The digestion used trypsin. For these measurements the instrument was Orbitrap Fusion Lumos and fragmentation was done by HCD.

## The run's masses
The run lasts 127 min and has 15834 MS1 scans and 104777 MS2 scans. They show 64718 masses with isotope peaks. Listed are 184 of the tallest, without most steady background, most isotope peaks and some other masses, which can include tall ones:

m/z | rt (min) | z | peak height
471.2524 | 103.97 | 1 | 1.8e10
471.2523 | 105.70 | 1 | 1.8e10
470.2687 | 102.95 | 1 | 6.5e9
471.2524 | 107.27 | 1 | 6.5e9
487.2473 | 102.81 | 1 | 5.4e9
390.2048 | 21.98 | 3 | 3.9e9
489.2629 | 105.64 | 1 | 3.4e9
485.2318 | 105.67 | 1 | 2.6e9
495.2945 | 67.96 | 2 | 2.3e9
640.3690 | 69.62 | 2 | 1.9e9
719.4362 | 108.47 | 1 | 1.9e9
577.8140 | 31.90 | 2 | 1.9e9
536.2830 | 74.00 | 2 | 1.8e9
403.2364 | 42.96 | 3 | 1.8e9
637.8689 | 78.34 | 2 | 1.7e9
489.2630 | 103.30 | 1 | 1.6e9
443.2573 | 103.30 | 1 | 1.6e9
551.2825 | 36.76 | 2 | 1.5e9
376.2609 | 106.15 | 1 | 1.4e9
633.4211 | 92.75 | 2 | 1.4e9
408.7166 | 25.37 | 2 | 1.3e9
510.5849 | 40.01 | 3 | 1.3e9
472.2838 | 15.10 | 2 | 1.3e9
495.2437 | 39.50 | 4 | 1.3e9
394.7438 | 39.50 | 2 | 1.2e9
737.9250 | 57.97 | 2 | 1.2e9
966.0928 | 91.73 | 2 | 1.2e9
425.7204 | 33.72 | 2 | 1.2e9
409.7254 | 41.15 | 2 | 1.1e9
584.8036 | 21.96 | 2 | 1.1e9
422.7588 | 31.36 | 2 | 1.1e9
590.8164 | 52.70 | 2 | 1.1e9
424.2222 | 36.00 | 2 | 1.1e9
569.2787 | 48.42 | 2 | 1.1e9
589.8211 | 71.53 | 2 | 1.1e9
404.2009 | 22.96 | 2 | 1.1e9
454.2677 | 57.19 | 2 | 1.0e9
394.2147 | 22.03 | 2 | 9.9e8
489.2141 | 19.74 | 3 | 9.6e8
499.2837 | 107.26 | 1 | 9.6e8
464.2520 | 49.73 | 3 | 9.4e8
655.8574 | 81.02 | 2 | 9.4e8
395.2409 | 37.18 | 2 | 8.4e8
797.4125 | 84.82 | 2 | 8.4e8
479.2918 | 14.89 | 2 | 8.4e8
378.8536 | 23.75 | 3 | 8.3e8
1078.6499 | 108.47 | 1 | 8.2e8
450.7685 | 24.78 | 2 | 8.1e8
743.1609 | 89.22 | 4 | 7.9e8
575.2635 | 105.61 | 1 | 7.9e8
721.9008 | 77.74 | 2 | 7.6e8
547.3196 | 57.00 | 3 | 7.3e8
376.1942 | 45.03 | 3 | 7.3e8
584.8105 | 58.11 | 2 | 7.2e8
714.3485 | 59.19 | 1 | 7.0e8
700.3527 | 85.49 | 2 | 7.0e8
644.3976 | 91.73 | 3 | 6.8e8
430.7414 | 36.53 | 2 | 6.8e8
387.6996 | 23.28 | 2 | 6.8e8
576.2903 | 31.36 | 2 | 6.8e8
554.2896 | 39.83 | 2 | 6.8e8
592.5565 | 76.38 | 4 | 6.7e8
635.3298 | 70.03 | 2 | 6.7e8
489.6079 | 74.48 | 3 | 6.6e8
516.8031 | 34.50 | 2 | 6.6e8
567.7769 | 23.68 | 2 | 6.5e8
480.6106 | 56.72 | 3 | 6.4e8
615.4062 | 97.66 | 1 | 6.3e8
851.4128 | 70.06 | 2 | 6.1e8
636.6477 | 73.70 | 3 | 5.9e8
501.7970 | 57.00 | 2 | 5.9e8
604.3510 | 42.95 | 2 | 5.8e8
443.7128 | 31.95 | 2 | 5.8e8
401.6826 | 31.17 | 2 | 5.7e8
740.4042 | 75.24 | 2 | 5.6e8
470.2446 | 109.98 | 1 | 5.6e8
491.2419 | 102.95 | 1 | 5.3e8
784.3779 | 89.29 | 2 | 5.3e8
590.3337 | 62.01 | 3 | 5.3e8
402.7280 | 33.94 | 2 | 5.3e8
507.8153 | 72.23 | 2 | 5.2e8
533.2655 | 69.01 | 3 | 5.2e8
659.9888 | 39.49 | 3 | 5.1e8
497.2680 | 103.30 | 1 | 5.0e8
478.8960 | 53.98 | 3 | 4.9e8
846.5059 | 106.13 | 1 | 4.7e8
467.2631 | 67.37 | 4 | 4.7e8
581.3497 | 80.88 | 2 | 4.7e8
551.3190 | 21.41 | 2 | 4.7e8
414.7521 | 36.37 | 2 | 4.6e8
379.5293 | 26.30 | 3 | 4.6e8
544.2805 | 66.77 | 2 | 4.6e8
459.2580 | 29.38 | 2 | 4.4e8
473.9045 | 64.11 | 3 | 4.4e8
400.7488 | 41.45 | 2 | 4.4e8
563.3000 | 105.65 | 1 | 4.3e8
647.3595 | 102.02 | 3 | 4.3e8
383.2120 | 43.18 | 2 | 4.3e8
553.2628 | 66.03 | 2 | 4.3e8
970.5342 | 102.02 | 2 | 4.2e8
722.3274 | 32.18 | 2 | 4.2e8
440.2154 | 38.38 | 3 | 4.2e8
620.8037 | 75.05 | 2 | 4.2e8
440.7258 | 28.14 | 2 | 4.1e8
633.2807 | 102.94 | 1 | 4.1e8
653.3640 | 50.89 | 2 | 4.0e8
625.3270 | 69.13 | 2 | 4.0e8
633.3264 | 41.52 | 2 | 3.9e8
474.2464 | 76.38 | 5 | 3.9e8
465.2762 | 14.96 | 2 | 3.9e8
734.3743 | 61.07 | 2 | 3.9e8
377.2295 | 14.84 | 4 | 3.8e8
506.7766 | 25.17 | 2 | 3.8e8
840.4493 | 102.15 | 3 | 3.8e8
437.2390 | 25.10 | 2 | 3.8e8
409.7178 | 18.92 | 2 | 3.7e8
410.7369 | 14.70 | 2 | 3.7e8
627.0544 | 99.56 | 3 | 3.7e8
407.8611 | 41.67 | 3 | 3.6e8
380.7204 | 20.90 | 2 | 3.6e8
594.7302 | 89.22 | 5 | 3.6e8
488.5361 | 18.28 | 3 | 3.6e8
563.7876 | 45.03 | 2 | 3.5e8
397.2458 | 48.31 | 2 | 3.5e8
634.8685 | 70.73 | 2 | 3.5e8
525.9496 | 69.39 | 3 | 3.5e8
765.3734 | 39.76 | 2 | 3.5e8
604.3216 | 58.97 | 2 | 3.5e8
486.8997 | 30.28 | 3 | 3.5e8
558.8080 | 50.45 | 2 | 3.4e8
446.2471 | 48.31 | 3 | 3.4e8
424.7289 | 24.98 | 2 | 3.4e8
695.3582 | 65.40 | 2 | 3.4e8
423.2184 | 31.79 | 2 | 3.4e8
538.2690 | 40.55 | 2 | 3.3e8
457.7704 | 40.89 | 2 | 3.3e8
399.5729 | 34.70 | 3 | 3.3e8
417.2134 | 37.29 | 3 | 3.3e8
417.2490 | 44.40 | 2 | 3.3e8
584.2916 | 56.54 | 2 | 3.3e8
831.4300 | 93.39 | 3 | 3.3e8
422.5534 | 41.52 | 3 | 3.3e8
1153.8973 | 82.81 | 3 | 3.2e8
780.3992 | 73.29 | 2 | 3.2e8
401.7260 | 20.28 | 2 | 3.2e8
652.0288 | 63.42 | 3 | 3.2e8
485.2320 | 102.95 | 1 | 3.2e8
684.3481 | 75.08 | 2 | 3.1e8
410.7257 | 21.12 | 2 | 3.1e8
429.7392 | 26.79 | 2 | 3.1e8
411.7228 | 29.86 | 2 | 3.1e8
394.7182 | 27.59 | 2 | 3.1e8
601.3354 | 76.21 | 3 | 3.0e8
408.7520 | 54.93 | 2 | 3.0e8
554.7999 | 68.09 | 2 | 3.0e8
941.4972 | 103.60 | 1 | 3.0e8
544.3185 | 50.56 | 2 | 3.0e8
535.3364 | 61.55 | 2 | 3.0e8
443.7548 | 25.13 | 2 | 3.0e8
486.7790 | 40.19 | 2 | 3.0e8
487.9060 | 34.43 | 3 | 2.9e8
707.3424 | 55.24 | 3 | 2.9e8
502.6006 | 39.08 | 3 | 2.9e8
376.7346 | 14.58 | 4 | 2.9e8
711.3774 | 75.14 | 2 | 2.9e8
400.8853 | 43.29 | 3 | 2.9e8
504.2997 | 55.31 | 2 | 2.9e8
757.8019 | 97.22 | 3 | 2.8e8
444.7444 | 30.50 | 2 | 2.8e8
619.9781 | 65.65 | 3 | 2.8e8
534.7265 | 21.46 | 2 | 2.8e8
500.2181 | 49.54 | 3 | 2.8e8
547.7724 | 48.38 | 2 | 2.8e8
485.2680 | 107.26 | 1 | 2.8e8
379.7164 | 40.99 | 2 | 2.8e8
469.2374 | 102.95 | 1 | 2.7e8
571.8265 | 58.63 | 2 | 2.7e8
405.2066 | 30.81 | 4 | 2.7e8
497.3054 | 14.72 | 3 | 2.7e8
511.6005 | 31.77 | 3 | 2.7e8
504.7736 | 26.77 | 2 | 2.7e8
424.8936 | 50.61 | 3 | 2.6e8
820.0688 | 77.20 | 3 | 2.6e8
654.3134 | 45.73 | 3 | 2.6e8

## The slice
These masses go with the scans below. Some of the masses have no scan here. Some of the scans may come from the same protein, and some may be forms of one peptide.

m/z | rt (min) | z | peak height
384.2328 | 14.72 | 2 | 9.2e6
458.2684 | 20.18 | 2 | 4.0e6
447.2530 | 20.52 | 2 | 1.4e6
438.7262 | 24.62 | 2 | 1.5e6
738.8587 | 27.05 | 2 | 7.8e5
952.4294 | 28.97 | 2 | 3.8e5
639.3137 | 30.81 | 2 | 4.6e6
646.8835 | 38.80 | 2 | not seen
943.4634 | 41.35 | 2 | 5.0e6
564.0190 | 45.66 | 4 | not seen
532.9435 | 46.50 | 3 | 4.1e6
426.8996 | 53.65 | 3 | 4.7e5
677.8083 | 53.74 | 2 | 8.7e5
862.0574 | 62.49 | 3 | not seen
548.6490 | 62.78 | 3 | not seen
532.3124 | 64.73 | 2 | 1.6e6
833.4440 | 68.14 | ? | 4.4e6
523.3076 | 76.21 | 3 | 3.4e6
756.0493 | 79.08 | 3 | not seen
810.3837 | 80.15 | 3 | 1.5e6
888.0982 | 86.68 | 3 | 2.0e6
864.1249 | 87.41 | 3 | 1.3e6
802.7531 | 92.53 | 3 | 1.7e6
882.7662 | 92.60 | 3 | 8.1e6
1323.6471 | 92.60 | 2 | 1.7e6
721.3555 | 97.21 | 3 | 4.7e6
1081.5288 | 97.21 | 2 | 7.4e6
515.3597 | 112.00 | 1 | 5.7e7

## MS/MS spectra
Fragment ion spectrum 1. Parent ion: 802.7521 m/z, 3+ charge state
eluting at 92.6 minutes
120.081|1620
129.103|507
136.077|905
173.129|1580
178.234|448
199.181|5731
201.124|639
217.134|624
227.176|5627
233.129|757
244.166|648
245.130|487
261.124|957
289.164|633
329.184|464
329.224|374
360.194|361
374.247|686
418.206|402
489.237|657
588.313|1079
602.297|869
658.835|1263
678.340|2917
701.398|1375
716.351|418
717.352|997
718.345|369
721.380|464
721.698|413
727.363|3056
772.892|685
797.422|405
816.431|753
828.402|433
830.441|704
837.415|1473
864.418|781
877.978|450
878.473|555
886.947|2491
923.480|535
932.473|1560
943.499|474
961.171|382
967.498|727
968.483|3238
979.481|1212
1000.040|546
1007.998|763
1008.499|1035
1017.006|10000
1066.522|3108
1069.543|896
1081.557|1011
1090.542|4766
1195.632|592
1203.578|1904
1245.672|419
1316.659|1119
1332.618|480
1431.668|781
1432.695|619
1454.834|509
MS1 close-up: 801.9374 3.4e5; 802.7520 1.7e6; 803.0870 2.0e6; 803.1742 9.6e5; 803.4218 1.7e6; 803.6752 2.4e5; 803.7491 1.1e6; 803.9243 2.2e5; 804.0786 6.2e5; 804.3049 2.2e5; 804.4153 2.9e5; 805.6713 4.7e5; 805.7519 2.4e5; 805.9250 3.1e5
Sequences that fit:
1) LIFPYVELDLHSYDLGIENR, almost certain, 99%
Ions assigned: imm F at 120.081; imm Y at 136.077; a2 at 199.181; FP-CO internal at 217.134; b2 at 227.176; PY-CO internal at 233.129; FP internal at 245.130; PY internal at 261.124; y2 at 289.164; PYV internal at 360.194; b3 at 374.247; y3 at 418.206; PYVE internal at 489.237; y5 at 588.313; y10++ at 602.297; y11++ at 658.835; y17+++ at 678.340; y6 at 701.398; y12++ at 716.351; PYVELD internal at 717.352; y18+++ at 727.363; y13++ at 772.892; y7 at 816.431; y14-H2O++ at 828.402; y14++ at 837.415; y15++ at 886.947; y16++ at 968.483; y8 at 979.481; y17-H2O++ at 1007.998; y17-NH3++ at 1008.499; y17++ at 1017.006; y9 at 1066.522; y18++ at 1090.542; y10 at 1203.578; y11 at 1316.659

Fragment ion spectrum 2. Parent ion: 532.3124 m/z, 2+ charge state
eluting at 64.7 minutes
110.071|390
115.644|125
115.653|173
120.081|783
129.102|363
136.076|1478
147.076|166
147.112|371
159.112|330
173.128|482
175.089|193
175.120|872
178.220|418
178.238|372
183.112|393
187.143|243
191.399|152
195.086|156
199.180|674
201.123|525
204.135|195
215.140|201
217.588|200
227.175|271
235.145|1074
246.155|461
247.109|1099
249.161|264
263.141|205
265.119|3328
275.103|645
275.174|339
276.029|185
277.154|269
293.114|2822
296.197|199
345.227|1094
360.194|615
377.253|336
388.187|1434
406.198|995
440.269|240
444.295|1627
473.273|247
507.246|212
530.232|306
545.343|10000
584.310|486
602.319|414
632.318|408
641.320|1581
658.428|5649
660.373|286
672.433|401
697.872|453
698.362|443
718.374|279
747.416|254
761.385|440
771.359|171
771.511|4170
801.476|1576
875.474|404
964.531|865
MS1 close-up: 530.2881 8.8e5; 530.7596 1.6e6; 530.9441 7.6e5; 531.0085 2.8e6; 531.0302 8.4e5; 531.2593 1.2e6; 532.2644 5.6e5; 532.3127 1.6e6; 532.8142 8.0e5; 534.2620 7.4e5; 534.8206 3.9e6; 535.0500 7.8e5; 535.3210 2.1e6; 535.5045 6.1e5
Sequences that fit:
1) EYLITVVAR, almost certain, 99%
Ions assigned: imm Y at 136.076; TV-CO internal at 173.128; y1 at 175.120; TV-H2O internal at 183.112; LI-CO internal at 199.180; TV internal at 201.123; IT internal at 215.140; LI internal at 227.175; y2 at 246.155; YL-CO internal at 249.161; a2 at 265.119; b2-H2O at 275.103; YL internal at 277.154; b2 at 293.114; y3 at 345.227; y7-H2O++ at 377.253; b3-H2O at 388.187; b3 at 406.198; y4 at 444.295; y5 at 545.343; b5-H2O at 602.319; y6 at 658.428; y7 at 771.511

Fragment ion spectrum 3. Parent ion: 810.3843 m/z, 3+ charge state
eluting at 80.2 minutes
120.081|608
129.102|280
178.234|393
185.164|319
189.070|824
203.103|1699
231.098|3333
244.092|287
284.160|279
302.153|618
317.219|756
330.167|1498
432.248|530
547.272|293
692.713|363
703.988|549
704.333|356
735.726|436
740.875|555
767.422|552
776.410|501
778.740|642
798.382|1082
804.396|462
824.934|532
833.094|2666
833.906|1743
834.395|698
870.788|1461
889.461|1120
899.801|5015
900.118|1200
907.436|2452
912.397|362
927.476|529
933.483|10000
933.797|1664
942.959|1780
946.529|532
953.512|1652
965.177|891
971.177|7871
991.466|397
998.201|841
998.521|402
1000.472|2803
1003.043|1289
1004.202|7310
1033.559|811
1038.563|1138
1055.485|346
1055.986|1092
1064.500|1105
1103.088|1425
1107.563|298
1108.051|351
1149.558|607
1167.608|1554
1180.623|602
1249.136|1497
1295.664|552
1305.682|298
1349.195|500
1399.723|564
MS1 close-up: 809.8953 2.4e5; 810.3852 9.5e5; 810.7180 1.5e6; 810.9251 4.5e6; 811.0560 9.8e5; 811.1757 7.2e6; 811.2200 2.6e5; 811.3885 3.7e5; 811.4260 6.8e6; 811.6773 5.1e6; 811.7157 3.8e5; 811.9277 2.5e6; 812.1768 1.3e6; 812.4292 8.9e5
Sequences that fit:
1) MGIQDAFADNADFSGLTKDN(+0.98)GLK, almost certain, 99%
Ions assigned: imm F at 120.081; y1-H2O at 129.102; b2 at 189.070; b3 at 302.153; y3 at 317.219; y4 at 432.248; y5 at 547.272; y14++ at 740.875; y7 at 776.410; y15++ at 798.382; precursor-H2O+++ at 804.396; y16++ at 833.906; b8 at 834.395; y17++ at 907.436; y18++ at 942.959; y9 at 946.529; y19-H2O++ at 991.466; y19++ at 1000.472; y10 at 1033.559; y20-H2O++ at 1055.485; y20-NH3++ at 1055.986; y20++ at 1064.500; y22++ at 1149.558; y11 at 1180.623; y12 at 1295.664

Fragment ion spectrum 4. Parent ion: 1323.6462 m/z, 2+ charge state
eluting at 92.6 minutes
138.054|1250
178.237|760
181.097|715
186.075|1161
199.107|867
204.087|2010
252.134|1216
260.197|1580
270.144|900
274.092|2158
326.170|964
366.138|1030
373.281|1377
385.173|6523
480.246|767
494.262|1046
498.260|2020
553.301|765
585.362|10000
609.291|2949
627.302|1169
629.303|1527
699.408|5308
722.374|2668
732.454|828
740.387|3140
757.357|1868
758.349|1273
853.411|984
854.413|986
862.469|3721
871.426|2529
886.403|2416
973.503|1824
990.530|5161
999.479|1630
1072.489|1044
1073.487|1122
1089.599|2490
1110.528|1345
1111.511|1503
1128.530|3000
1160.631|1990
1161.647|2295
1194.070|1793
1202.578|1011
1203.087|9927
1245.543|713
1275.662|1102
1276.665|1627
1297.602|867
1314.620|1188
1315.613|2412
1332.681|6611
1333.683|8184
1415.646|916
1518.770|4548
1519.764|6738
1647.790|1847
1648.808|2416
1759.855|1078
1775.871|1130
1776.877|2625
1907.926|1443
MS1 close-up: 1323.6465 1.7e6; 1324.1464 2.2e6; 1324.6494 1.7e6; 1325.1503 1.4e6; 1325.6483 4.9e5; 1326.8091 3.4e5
Sequences that fit:
1) ELPTADLMQEWGDAVQYNPDIIK, almost certain, 99%
Ions assigned: PT-H2O internal at 181.097; PT internal at 199.107; PTA-H2O internal at 252.134; y2 at 260.197; PTA internal at 270.144; PDI internal at 326.170; y3 at 373.281; PTAD internal at 385.173; b5-H2O at 494.262; PTADL internal at 498.260; y5 at 585.362; b6-H2O at 609.291; b6 at 627.302; PTADLM internal at 629.303; y6 at 699.408; b7-H2O at 722.374; b7 at 740.387; b8-H2O at 853.411; b8-H2O 13C at 854.413; y7 at 862.469; b8 at 871.426; y8-NH3 at 973.503; y8 at 990.530; b9 at 999.479; y9 at 1089.599; b10-H2O at 1110.528; b10-NH3 at 1111.511; b10 at 1128.530; y10 at 1160.631; y21-NH3++ at 1194.070; y21++ at 1202.578; y11 at 1275.662; y11 13C at 1276.665; b11 at 1314.620; y12 at 1332.681; y12 13C at 1333.683; y13 at 1518.770; y13 13C at 1519.764; y14 at 1647.790; y15 at 1775.871

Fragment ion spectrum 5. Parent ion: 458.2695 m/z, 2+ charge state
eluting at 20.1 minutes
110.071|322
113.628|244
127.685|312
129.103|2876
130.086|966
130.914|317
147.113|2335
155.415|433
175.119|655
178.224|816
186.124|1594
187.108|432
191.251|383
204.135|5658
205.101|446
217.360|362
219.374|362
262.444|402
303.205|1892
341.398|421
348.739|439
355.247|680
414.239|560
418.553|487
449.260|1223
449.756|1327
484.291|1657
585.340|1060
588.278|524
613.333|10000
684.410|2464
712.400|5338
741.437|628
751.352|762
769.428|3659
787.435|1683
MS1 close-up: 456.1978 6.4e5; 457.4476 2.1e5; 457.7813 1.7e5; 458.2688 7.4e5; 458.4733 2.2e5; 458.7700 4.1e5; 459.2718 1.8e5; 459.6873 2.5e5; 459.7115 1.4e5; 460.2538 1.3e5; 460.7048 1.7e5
Sequences that fit:
1) RVVEEVGK, almost certain, 98%
Ions assigned: y1-H2O at 129.103; y1-NH3 at 130.086; y1 at 147.113; y2-H2O at 186.124; y2-NH3 at 187.108; y2 at 204.135; y3 at 303.205; b3 at 355.247; y4-H2O at 414.239; precursor-H2O++ at 449.260; precursor-NH3++ at 449.756; b4 at 484.291; a5 at 585.340; b5 at 613.333; a6 at 684.410; b6 at 712.400; b7 at 769.428

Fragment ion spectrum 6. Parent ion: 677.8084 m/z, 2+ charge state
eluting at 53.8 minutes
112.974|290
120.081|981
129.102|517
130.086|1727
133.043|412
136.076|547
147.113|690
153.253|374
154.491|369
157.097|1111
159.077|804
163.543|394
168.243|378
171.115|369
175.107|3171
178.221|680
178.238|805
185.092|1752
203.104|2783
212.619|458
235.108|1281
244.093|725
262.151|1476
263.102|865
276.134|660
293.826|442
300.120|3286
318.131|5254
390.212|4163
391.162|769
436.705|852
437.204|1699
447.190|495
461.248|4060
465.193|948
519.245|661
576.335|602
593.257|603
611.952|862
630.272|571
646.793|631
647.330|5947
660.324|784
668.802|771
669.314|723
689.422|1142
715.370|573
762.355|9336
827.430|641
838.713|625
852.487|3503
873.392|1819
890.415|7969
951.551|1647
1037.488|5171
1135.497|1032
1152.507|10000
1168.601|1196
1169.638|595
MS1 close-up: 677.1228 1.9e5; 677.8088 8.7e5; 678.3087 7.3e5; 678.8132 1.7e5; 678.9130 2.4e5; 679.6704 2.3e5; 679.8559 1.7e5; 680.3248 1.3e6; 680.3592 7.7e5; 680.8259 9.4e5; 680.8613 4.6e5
Sequences that fit:
1) TTDFQDWAGASR, almost certain, 99%
Ions assigned: imm F at 120.081; AS internal at 159.077; a2 at 175.107; b2-H2O at 185.092; b2 at 203.104; DF-CO internal at 235.108; QD internal at 244.093; y2 at 262.151; DF internal at 263.102; FQ internal at 276.134; b3-H2O at 300.120; b3 at 318.131; y4 at 390.212; DFQ internal at 391.162; y8-H2O++ at 436.705; y8-NH3++ at 437.204; b4-H2O at 447.190; y5 at 461.248; b4 at 465.193; y9++ at 519.245; b5 at 593.257; y6 at 647.330; precursor-H2O++ at 668.802; y7 at 762.355; y8-NH3 at 873.392; y8 at 890.415; y9 at 1037.488; y10-NH3 at 1135.497; y10 at 1152.507

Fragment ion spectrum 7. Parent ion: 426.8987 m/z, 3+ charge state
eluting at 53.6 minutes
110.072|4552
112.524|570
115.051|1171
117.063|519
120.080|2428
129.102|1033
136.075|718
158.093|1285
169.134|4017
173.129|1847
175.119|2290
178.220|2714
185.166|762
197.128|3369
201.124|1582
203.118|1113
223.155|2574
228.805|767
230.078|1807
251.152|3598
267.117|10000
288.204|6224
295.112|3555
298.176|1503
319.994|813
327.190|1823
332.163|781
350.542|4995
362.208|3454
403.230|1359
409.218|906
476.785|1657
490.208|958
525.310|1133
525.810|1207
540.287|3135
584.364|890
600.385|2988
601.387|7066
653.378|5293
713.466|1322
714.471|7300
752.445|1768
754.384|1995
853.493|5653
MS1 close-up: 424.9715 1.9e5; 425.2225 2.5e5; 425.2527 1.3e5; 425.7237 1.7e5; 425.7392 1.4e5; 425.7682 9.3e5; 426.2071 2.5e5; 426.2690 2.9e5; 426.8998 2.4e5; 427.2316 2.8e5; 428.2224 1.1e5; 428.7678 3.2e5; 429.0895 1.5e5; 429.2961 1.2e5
Sequences that fit:
1) GGDPVTVIHDIR, almost certain, 99%
Ions assigned: imm H at 110.072; b2 at 115.051; y1-NH3 at 158.093; y1 at 175.119; b3 at 230.078; y2 at 288.204; PVT internal at 298.176; y5++ at 327.190; y9+++ at 350.542; y3 at 403.230; y8++ at 476.785; y9++ at 525.310; y9++ 13C at 525.810; y4 at 540.287; y5 at 653.378; y6 at 752.445; y7 at 853.493

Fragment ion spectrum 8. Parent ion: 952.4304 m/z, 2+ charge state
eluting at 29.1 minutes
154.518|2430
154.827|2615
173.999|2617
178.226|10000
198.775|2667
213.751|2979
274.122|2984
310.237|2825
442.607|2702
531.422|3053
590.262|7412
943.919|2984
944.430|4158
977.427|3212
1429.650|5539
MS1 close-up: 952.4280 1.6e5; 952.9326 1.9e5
Sequences that fit:
1) LC(+57.02)NSPSPQMNGKPC(+57.02)EGK, about even, 60%
Ions assigned: b2 at 274.122; y5 at 590.262; precursor-NH3++ at 943.919; y13 at 1429.650

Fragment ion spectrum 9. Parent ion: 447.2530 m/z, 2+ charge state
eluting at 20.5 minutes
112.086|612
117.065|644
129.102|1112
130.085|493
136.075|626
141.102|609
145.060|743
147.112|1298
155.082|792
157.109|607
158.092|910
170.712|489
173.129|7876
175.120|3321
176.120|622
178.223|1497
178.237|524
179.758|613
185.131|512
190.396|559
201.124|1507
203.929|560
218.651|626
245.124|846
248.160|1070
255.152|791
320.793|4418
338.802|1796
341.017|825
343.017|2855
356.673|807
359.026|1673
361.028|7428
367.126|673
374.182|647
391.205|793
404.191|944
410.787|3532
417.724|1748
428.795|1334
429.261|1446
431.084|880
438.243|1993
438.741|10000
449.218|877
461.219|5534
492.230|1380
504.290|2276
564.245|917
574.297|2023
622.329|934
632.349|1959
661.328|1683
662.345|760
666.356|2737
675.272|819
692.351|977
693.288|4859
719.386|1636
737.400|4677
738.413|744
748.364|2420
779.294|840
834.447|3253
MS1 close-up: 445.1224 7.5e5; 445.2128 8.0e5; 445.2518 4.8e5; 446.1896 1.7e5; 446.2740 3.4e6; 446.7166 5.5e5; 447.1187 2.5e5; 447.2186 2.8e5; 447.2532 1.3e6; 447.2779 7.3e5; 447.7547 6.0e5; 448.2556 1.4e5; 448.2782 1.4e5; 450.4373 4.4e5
Sequences that fit:
1) RAYLQSR, almost certain, 99%
Ions assigned: imm R-NH3 at 112.086; imm Y at 136.075; y1-H2O at 157.109; y1-NH3 at 158.092; y1 at 175.120; y2-NH3 at 245.124; b3-NH3 at 374.182; b3 at 391.205; precursor-H2O++ at 438.243; precursor-NH3++ at 438.741; b4 at 504.290; b5 at 632.349; y5 at 666.356; b6 at 719.386; y6 at 737.400

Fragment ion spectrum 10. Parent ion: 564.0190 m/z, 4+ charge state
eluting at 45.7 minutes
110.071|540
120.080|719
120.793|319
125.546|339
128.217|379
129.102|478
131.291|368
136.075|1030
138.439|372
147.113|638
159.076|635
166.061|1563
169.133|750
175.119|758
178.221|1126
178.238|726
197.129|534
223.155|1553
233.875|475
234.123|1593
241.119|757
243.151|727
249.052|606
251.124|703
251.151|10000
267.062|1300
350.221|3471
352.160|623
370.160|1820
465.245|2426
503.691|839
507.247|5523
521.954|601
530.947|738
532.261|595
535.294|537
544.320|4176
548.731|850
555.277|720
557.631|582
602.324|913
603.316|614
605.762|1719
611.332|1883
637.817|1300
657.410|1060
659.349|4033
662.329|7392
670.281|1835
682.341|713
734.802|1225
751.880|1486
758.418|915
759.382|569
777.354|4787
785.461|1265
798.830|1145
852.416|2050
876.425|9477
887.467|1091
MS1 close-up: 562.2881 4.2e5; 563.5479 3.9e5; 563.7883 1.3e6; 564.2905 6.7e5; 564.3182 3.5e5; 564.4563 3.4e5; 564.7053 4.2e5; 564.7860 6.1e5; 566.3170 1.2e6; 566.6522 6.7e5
Sequences that fit:
1) HIDC(+57.02)AHAYQNEEQIGQAIR, highly likely, 90%
Ions assigned: imm H at 110.071; imm Y at 136.075; y1 at 175.119; a2 at 223.155; b2 at 251.151; y5 at 544.320; b9++ at 548.731; b10++ at 605.762; y6 at 657.410; b11++ at 670.281; b12++ at 734.802; y7 at 785.461; b13++ at 798.830
Further peaks fit a co-eluting peptide: LHVDPENFR [z=2] - b3 at 350.221; b4 at 465.245; y5 at 662.329; y6 at 777.354; y7 at 876.425

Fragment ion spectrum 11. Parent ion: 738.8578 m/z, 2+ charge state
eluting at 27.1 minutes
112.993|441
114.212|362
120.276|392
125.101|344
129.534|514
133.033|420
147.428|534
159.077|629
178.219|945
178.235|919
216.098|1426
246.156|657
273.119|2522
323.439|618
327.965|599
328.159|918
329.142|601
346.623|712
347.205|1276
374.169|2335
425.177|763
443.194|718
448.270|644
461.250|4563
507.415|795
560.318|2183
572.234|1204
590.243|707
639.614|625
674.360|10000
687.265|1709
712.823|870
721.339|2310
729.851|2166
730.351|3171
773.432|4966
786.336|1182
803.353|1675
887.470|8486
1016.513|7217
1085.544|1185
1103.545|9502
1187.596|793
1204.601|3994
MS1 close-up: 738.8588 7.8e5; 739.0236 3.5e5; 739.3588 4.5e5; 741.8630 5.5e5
Sequences that fit:
1) TGNTSENVNVNTAR, almost certain, 99%
Ions assigned: b2 at 159.077; NT internal at 216.098; y2 at 246.156; b3 at 273.119; y3 at 347.205; b4 at 374.169; b5-H2O at 443.194; y4 at 461.250; y5 at 560.318; b6-H2O at 572.234; b6 at 590.243; y6 at 674.360; b7-NH3 at 687.265; precursor-H2O++ at 729.851; precursor-NH3++ at 730.351; y7 at 773.432; b8-NH3 at 786.336; b8 at 803.353; y8 at 887.470; y9 at 1016.513; y10-H2O at 1085.544; y10 at 1103.545; y11 at 1204.601

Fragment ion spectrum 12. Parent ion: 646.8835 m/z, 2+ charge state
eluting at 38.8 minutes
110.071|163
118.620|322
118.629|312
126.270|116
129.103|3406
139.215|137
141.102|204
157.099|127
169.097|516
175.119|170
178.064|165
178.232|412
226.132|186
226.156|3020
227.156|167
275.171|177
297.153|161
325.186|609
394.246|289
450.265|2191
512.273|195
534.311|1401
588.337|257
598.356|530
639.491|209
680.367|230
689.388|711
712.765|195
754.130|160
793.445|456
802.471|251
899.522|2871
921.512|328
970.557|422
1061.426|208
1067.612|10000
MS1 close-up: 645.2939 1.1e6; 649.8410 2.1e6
Sequences that fit:
1) PKPAPITAEIQK, almost certain, 99%
Ions assigned: y1-H2O at 129.103; PA-CO internal at 141.102; PA internal at 169.097; b2 at 226.156; y2 at 275.171; b4 at 394.246; y8++ at 450.265; PITAE internal at 512.273; y10++ at 534.311; y5 at 588.337; y11++ at 598.356; y6 at 689.388; y7 at 802.471; y8 at 899.522; y9 at 970.557; y10 at 1067.612

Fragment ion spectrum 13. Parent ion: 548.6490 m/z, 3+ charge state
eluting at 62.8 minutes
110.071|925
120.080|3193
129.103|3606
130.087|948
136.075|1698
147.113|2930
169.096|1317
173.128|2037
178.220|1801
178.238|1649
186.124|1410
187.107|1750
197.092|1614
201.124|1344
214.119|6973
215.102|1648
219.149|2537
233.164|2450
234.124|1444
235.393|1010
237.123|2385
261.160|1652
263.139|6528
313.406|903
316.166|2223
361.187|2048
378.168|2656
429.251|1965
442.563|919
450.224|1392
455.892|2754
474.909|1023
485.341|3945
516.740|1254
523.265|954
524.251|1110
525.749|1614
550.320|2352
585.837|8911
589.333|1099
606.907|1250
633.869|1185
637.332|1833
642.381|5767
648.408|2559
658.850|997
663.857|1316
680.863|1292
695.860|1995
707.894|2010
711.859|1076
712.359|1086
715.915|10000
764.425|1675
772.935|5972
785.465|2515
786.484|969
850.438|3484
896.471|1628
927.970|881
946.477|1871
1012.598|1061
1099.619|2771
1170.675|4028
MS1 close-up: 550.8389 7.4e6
Sequences that fit:
1) VNFLASNLHYPLKK, almost certain, 99%
Ions assigned: imm H at 110.071; imm F at 120.080; y1-H2O at 129.103; y1-NH3 at 130.087; imm Y at 136.075; y1 at 147.113; a2 at 186.124; b2-NH3 at 197.092; b2 at 214.119; FL-CO internal at 233.164; FL internal at 261.160; b3 at 361.187; y4 at 485.341; y9++ at 550.320; y10++ at 585.837; y11-NH3++ at 633.869; y11++ at 642.381; y5 at 648.408; y12++ at 715.915; y13-NH3++ at 764.425; y13++ at 772.935; y6 at 785.465; y8 at 1012.598; y9 at 1099.619; y10 at 1170.675

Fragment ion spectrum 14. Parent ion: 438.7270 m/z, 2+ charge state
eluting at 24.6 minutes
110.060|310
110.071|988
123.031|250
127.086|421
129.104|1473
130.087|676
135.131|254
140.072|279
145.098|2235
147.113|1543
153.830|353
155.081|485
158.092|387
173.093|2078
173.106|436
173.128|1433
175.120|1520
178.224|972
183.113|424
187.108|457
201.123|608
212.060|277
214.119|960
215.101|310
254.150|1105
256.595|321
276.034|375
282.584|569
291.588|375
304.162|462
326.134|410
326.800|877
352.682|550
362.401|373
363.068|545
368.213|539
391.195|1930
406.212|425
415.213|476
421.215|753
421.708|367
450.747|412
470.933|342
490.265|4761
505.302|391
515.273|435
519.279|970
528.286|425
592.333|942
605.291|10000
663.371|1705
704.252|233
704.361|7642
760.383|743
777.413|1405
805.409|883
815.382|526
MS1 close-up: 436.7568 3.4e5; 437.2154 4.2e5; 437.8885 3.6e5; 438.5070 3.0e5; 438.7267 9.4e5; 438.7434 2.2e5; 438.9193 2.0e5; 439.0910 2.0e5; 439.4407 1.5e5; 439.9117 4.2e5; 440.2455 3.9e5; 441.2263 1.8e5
Sequences that fit:
1) ATVDVSER, almost certain, 99%
Ions assigned: a2 at 145.098; b2-H2O at 155.081; y1-NH3 at 158.092; b2 at 173.093; TV-CO internal at 173.128; y1 at 175.120; TV-H2O internal at 183.113; VS internal at 187.108; TV internal at 201.123; b3-H2O at 254.150; y2 at 304.162; y6++ at 352.682; y3 at 391.195; y4 at 490.265; y5 at 605.291; y6 at 704.361; y7 at 805.409

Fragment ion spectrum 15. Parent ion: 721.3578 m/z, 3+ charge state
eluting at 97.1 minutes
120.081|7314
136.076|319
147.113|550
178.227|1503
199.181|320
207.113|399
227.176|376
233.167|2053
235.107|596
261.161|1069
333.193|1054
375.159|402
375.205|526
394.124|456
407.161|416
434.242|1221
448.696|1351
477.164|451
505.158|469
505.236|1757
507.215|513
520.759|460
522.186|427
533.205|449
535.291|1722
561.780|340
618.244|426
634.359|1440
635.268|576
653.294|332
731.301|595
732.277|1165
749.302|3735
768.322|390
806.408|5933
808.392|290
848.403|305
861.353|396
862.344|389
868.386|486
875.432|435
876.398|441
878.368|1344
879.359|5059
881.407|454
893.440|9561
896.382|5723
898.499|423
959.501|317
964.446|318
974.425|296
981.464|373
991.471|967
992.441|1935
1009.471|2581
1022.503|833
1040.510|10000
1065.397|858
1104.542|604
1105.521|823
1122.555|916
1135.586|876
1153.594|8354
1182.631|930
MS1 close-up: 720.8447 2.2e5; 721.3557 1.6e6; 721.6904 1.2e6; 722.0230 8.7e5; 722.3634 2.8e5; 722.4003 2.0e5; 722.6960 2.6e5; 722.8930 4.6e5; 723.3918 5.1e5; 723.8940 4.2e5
Sequences that fit:
1) QDDYLNFILFSGDVTTWK, almost certain, 99%
Ions assigned: imm F at 120.081; imm Y at 136.076; y1 at 147.113; IL-CO internal at 199.181; FS-CO internal at 207.113; IL internal at 227.176; FI-CO internal at 233.167; FS internal at 235.107; FI internal at 261.161; y2 at 333.193; LNF internal at 375.205; DDY internal at 394.124; FSGD internal at 407.161; y3 at 434.242; b4-NH3 at 505.158; y9++ at 520.759; b4 at 522.186; y4 at 535.291; b5-NH3 at 618.244; y5 at 634.359; b5 at 635.268; b6-H2O at 731.301; y7 at 806.408; a7 at 868.386; y8-H2O at 875.432; b7-H2O at 878.368; b7-NH3 at 879.359; y8 at 893.440; b7 at 896.382; b8-NH3 at 992.441; b8 at 1009.471; y9-H2O at 1022.503; y9 at 1040.510; b9-H2O at 1104.542; b9-NH3 at 1105.521; b9 at 1122.555; y10-H2O at 1135.586; y10 at 1153.594

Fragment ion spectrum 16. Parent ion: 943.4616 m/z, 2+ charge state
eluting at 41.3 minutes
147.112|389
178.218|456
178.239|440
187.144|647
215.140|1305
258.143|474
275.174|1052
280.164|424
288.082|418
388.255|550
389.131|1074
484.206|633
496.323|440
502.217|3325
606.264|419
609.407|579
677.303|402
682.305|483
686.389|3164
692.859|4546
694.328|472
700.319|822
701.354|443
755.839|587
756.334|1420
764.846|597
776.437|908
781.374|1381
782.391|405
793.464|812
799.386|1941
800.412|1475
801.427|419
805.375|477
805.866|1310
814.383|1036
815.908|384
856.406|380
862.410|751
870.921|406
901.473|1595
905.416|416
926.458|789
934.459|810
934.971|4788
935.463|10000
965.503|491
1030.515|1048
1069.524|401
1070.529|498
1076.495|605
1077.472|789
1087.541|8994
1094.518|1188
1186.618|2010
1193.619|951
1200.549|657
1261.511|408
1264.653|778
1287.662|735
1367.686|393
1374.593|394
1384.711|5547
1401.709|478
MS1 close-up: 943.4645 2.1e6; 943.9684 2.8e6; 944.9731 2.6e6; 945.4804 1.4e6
Sequences that fit:
1) LTDGDPTVGETNPSNIQK, almost certain, 99%
Ions assigned: y1 at 147.112; a2 at 187.144; b2 at 215.140; y2-NH3 at 258.143; y2 at 275.174; DGD internal at 288.082; y3 at 388.255; TDGD internal at 389.131; b5-H2O at 484.206; b5 at 502.217; b7-H2O at 682.305; y6 at 686.389; y13++ at 692.859; b7 at 700.319; b8-H2O at 781.374; b8 at 799.386; y7 at 800.412; b9 at 856.406; y8 at 901.473; precursor-H2O++ at 934.459; y9 at 1030.515; y10-H2O at 1069.524; y10-NH3 at 1070.529; y10 at 1087.541; y11 at 1186.618; b12 at 1200.549; y12 at 1287.662; y13-NH3 at 1367.686; y13 at 1384.711

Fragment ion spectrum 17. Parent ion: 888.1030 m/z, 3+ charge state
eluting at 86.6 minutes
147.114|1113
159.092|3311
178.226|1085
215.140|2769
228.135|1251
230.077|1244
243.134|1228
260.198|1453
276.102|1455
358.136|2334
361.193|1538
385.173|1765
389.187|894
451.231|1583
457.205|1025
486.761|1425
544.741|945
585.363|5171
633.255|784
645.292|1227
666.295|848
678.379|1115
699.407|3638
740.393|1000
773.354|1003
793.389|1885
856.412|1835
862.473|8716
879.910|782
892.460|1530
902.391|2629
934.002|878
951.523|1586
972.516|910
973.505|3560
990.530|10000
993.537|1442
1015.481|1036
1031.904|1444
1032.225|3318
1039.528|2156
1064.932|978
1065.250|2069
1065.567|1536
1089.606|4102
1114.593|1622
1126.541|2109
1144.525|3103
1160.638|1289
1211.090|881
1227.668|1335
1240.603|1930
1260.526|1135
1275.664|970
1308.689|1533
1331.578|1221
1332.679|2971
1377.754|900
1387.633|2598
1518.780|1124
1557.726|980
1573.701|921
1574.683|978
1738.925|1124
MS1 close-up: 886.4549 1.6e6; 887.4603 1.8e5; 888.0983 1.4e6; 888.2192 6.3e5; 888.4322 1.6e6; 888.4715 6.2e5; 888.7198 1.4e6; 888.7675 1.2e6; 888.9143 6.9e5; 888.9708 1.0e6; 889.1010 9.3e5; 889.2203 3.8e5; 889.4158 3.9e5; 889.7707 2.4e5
Relative to scan 4, this peptide measures about 16.01 Da heavier. Recurring here: scan 4's y6, y7, y8, y9, y10, y11, y12 and y13. Shifted by that mass: that scan's b9 to 1015.481, b10 to 1144.525.
Sequences that fit:
1) ELPTADLM(+15.99)QEWGDAVQYNPDIIK, highly likely, 90%
Ions assigned: y1 at 147.114; imm W at 159.092; a2 at 215.140; VQ internal at 228.135; b2 at 243.134; y2 at 260.198; M(+15.99)Q internal at 276.102; PTAD internal at 385.173; LM(+15.99)Q internal at 389.187; y8-H2O++ at 486.761; y5 at 585.363; PTADLM(+15.99) internal at 645.292; y6 at 699.407; b7 at 740.393; y7 at 862.473; y8-H2O at 972.516; y8-NH3 at 973.505; y8 at 990.530; b9 at 1015.481; y9 at 1089.606; b10 at 1144.525; y10 at 1160.638; y11 at 1275.664; y12 at 1332.679; b12 at 1387.633; y13 at 1518.780; b14 at 1573.701

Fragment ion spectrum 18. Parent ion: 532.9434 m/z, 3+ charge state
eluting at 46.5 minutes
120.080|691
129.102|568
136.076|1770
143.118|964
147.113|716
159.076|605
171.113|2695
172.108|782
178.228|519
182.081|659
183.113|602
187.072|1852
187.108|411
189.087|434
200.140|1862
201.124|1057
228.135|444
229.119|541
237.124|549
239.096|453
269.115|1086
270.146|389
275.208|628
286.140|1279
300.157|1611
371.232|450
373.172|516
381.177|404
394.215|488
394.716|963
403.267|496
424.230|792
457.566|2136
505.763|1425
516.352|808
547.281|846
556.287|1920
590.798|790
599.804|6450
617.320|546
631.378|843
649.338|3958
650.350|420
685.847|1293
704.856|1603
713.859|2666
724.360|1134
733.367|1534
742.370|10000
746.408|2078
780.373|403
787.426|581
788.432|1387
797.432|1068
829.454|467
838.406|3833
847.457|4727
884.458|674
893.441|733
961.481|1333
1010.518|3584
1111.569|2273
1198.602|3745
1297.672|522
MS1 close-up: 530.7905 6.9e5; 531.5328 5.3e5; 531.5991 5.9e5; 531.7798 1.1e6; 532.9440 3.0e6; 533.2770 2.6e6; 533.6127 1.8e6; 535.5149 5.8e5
Sequences that fit:
1) LGEVSTYTDDLQKK, almost certain, 99%
Ions assigned: y1-H2O at 129.102; imm Y at 136.076; a2 at 143.118; y1 at 147.113; GE-CO internal at 159.076; b2 at 171.113; GE internal at 187.072; VS internal at 187.108; ST internal at 189.087; EV-CO internal at 201.124; EV internal at 229.119; y2 at 275.208; GEV internal at 286.140; b3 at 300.157; GEVS internal at 373.172; y3 at 403.267; y7++ at 424.230; y8++ at 505.763; y4 at 516.352; y9-H2O++ at 547.281; y9++ at 556.287; y10-H2O++ at 590.798; y10++ at 599.804; y5 at 631.378; y11++ at 649.338; y12-H2O++ at 704.856; y12++ at 713.859; y13-H2O++ at 733.367; y13++ at 742.370; y6 at 746.408; y7 at 847.457; y8 at 1010.518; y9 at 1111.569; y10 at 1198.602; y11 at 1297.672

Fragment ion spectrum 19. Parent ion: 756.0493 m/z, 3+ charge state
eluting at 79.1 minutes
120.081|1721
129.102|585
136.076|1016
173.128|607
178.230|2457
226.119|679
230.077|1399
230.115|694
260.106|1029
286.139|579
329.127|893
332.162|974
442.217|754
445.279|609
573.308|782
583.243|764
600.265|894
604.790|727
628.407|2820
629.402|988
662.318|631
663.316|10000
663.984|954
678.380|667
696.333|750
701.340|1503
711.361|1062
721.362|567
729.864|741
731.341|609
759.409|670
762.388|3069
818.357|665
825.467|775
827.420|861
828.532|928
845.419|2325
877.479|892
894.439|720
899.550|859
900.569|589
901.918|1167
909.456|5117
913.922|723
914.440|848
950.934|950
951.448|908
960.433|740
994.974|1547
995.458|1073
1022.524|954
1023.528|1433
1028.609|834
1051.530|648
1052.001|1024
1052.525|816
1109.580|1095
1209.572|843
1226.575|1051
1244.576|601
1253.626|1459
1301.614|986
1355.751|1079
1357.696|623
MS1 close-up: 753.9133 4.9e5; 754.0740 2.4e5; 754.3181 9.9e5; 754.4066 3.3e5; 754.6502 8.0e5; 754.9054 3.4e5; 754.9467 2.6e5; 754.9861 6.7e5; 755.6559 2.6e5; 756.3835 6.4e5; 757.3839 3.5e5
Sequences that fit:
1) MQSLLGSQPAGSSLFVPAC(+57.02)TSK, highly likely, 90%
Ions assigned: imm F at 120.081; y1-H2O at 129.102; QP internal at 226.119; b2 at 260.106; b3-H2O at 329.127; y6++ at 332.162; b4-H2O at 442.217; b5 at 573.308; y6 at 663.316; y14++ at 711.361; y7 at 762.388; b8-H2O at 827.420; b8 at 845.419; y8 at 909.456; y9 at 1022.524; b11-H2O at 1052.525; y10 at 1109.580; b13-H2O at 1226.575; b13 at 1244.576; y12 at 1253.626; b14 at 1357.696

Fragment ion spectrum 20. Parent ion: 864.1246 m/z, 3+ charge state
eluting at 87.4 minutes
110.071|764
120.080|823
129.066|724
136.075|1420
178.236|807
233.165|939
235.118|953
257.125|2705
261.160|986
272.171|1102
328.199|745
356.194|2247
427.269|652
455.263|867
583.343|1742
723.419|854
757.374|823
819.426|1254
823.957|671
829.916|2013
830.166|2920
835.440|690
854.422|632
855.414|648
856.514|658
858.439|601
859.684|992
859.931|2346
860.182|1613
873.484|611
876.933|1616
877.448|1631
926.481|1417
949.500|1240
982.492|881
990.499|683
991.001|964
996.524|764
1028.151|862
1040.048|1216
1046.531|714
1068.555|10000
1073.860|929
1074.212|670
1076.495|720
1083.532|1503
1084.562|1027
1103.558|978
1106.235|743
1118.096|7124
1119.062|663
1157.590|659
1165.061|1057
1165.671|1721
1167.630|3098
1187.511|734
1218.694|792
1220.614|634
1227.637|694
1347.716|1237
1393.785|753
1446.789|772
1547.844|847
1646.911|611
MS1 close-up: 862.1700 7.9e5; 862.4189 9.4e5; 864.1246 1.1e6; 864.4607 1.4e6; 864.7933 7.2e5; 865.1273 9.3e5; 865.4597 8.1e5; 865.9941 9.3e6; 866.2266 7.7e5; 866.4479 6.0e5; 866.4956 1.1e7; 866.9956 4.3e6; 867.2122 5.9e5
Sequences that fit:
1) GAQVVGSDMVVTVEFTNPLKETLR, almost certain, 99%
Ions assigned: imm F at 120.080; b2 at 129.066; b3 at 257.125; a4 at 328.199; b4 at 356.194; a5 at 427.269; b5 at 455.263; y14++ at 823.957; y7 at 856.514; precursor-NH3+++ at 858.439; y15++ at 873.484; y17++ at 996.524; y18++ at 1040.048; y19++ at 1068.555; y20++ at 1118.096; y21++ at 1167.630; y10 at 1218.694; y11 at 1347.716; y12 at 1446.789; y13 at 1547.844; y14 at 1646.911

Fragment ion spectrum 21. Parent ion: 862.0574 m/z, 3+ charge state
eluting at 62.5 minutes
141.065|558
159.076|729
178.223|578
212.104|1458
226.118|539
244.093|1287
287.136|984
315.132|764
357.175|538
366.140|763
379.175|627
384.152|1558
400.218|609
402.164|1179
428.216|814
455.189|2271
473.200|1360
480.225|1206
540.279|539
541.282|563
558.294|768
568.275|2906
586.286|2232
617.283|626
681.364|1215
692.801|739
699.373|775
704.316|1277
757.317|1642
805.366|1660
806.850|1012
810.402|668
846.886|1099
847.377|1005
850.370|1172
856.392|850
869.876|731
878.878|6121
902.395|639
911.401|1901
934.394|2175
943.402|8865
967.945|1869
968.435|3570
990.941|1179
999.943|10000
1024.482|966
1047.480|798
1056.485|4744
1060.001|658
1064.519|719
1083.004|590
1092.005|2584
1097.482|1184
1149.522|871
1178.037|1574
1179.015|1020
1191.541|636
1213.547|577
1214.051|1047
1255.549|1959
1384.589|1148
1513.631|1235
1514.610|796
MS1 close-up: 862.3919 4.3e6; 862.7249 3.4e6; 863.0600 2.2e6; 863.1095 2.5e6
Sequences that fit:
1) GTAGDALIEGSVEEGTEYTSHTGM(+15.99)R, almost certain, 99%
Ions assigned: b2-H2O at 141.065; b2 at 159.076; b3-H2O at 212.104; AGD internal at 244.093; b4 at 287.136; AGDA internal at 315.132; y3 at 379.175; b5-H2O at 384.152; b5 at 402.164; b6-H2O at 455.189; b6 at 473.200; y4 at 480.225; a7 at 558.294; b7-H2O at 568.275; b7 at 586.286; y5 at 617.283; b8-H2O at 681.364; y12++ at 692.801; b8 at 699.373; y6 at 704.316; y13++ at 757.317; y7 at 805.366; y14++ at 806.850; b9-H2O at 810.402; y16-CH4SO++ at 846.886; y15++ at 850.370; precursor-NH3+++ at 856.392; y16-H2O++ at 869.876; y16++ at 878.878; y17-CH4SO++ at 911.401; y17-H2O++ at 934.394; y17++ at 943.402; y18-CH4SO++ at 967.945; y8 at 968.435; y18-H2O++ at 990.941; y18++ at 999.943; y19-CH4SO++ at 1024.482; y19-H2O++ at 1047.480; y19++ at 1056.485; y20-CH4SO++ at 1060.001; y20-H2O++ at 1083.004; y20++ at 1092.005; y9 at 1097.482; y21++ at 1149.522; y22++ at 1178.037; y11-CH4SO at 1191.541; y23++ at 1213.547; y23++ 13C at 1214.051; y11 at 1255.549; y12 at 1384.589; y13 at 1513.631

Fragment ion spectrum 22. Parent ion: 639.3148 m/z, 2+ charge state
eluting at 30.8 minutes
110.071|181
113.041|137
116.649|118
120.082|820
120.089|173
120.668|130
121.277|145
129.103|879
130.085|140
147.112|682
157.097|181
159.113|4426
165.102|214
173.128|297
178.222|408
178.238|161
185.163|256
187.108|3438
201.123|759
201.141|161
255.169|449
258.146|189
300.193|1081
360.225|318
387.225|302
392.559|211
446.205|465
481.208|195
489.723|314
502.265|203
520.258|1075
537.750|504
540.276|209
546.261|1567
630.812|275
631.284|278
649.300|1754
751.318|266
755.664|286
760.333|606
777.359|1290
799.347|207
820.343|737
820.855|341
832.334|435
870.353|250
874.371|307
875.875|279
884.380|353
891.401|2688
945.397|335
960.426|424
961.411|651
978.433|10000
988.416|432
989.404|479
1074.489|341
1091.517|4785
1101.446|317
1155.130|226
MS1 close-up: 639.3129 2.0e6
Sequences that fit:
1) SVISNQEC(+57.02)NVK, almost certain, 99%
Ions assigned: y1-H2O at 129.103; y1-NH3 at 130.085; y1 at 147.112; a2 at 159.113; IS-CO internal at 173.128; b2 at 187.108; IS internal at 201.123; b3 at 300.193; y3 at 360.225; b4 at 387.225; y7++ at 446.205; y8-NH3++ at 481.208; y8++ at 489.723; y4 at 520.258; y9-NH3++ at 537.750; y9++ at 546.261; y5-H2O at 631.284; y5 at 649.300; y6-NH3 at 760.333; y6 at 777.359; y7-NH3 at 874.371; y7 at 891.401; y8-H2O at 960.426; y8-NH3 at 961.411; y8 at 978.433; y9-NH3 at 1074.489; y9 at 1091.517

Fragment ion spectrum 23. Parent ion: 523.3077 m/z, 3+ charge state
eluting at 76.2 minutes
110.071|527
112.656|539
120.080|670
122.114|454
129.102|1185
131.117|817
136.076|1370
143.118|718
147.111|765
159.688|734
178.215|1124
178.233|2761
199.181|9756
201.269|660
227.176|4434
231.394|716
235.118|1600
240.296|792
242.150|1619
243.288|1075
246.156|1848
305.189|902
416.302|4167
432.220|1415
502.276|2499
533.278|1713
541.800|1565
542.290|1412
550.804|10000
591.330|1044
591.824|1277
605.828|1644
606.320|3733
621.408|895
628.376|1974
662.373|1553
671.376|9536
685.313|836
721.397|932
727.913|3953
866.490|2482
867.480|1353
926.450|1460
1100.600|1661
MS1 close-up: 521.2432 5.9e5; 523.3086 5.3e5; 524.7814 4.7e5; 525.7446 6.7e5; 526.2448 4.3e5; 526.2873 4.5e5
Sequences that fit:
1) LLIQPHHTPDLRK, almost certain, 99%
Ions assigned: imm H at 110.071; y1-H2O at 129.102; y1 at 147.111; a2 at 199.181; b2 at 227.176; PH internal at 235.118; IQ internal at 242.150; y3 at 416.302; y8++ at 502.276; y9-H2O++ at 541.800; y9-NH3++ at 542.290; y9++ at 550.804; y10-H2O++ at 605.828; y10-NH3++ at 606.320; y5 at 628.376; y11-H2O++ at 662.373; y11++ at 671.376; y12++ at 727.913; y7 at 866.490; y9 at 1100.600

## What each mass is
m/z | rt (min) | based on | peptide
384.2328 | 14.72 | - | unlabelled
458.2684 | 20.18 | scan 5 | RVVEEVGK
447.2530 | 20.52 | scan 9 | RAYLQSR
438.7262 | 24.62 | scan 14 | ATVDVSER
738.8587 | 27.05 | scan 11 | TGNTSENVNVNTAR
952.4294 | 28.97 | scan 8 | LC(+57.02)NSPSPQMNGKPC(+57.02)EGK (uncertain)
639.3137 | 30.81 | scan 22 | SVISNQEC(+57.02)NVK
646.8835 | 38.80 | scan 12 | PKPAPITAEIQK
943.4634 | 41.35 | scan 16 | LTDGDPTVGETNPSNIQK
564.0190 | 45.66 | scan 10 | HIDC(+57.02)AHAYQNEEQIGQAIR
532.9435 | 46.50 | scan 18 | LGEVSTYTDDLQKK
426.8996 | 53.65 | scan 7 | GGDPVTVIHDIR
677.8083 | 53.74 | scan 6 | TTDFQDWAGASR
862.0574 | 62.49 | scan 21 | GTAGDALIEGSVEEGTEYTSHTGM(+15.99)R
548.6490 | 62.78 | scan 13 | VNFLASNLHYPLKK
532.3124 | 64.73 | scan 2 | EYLITVVAR
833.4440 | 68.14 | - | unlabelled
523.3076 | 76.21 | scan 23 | LLIQPHHTPDLRK
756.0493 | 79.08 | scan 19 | MQSLLGSQPAGSSLFVPAC(+57.02)TSK
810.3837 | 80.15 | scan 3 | MGIQDAFADNADFSGLTKDN(+0.98)GLK
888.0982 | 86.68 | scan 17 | ELPTADLM(+15.99)QEWGDAVQYNPDIIK
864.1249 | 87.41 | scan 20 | GAQVVGSDMVVTVEFTNPLKETLR
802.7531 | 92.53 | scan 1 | LIFPYVELDLHSYDLGIENR
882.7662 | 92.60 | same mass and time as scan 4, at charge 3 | ELPTADLMQEWGDAVQYNPDIIK
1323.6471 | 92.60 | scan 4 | ELPTADLMQEWGDAVQYNPDIIK
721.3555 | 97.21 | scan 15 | QDDYLNFILFSGDVTTWK
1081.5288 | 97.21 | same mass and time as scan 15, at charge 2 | QDDYLNFILFSGDVTTWK
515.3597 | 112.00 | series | likely a PEG-type polymer or detergent, one of a series 44.026 Da apart in neutral mass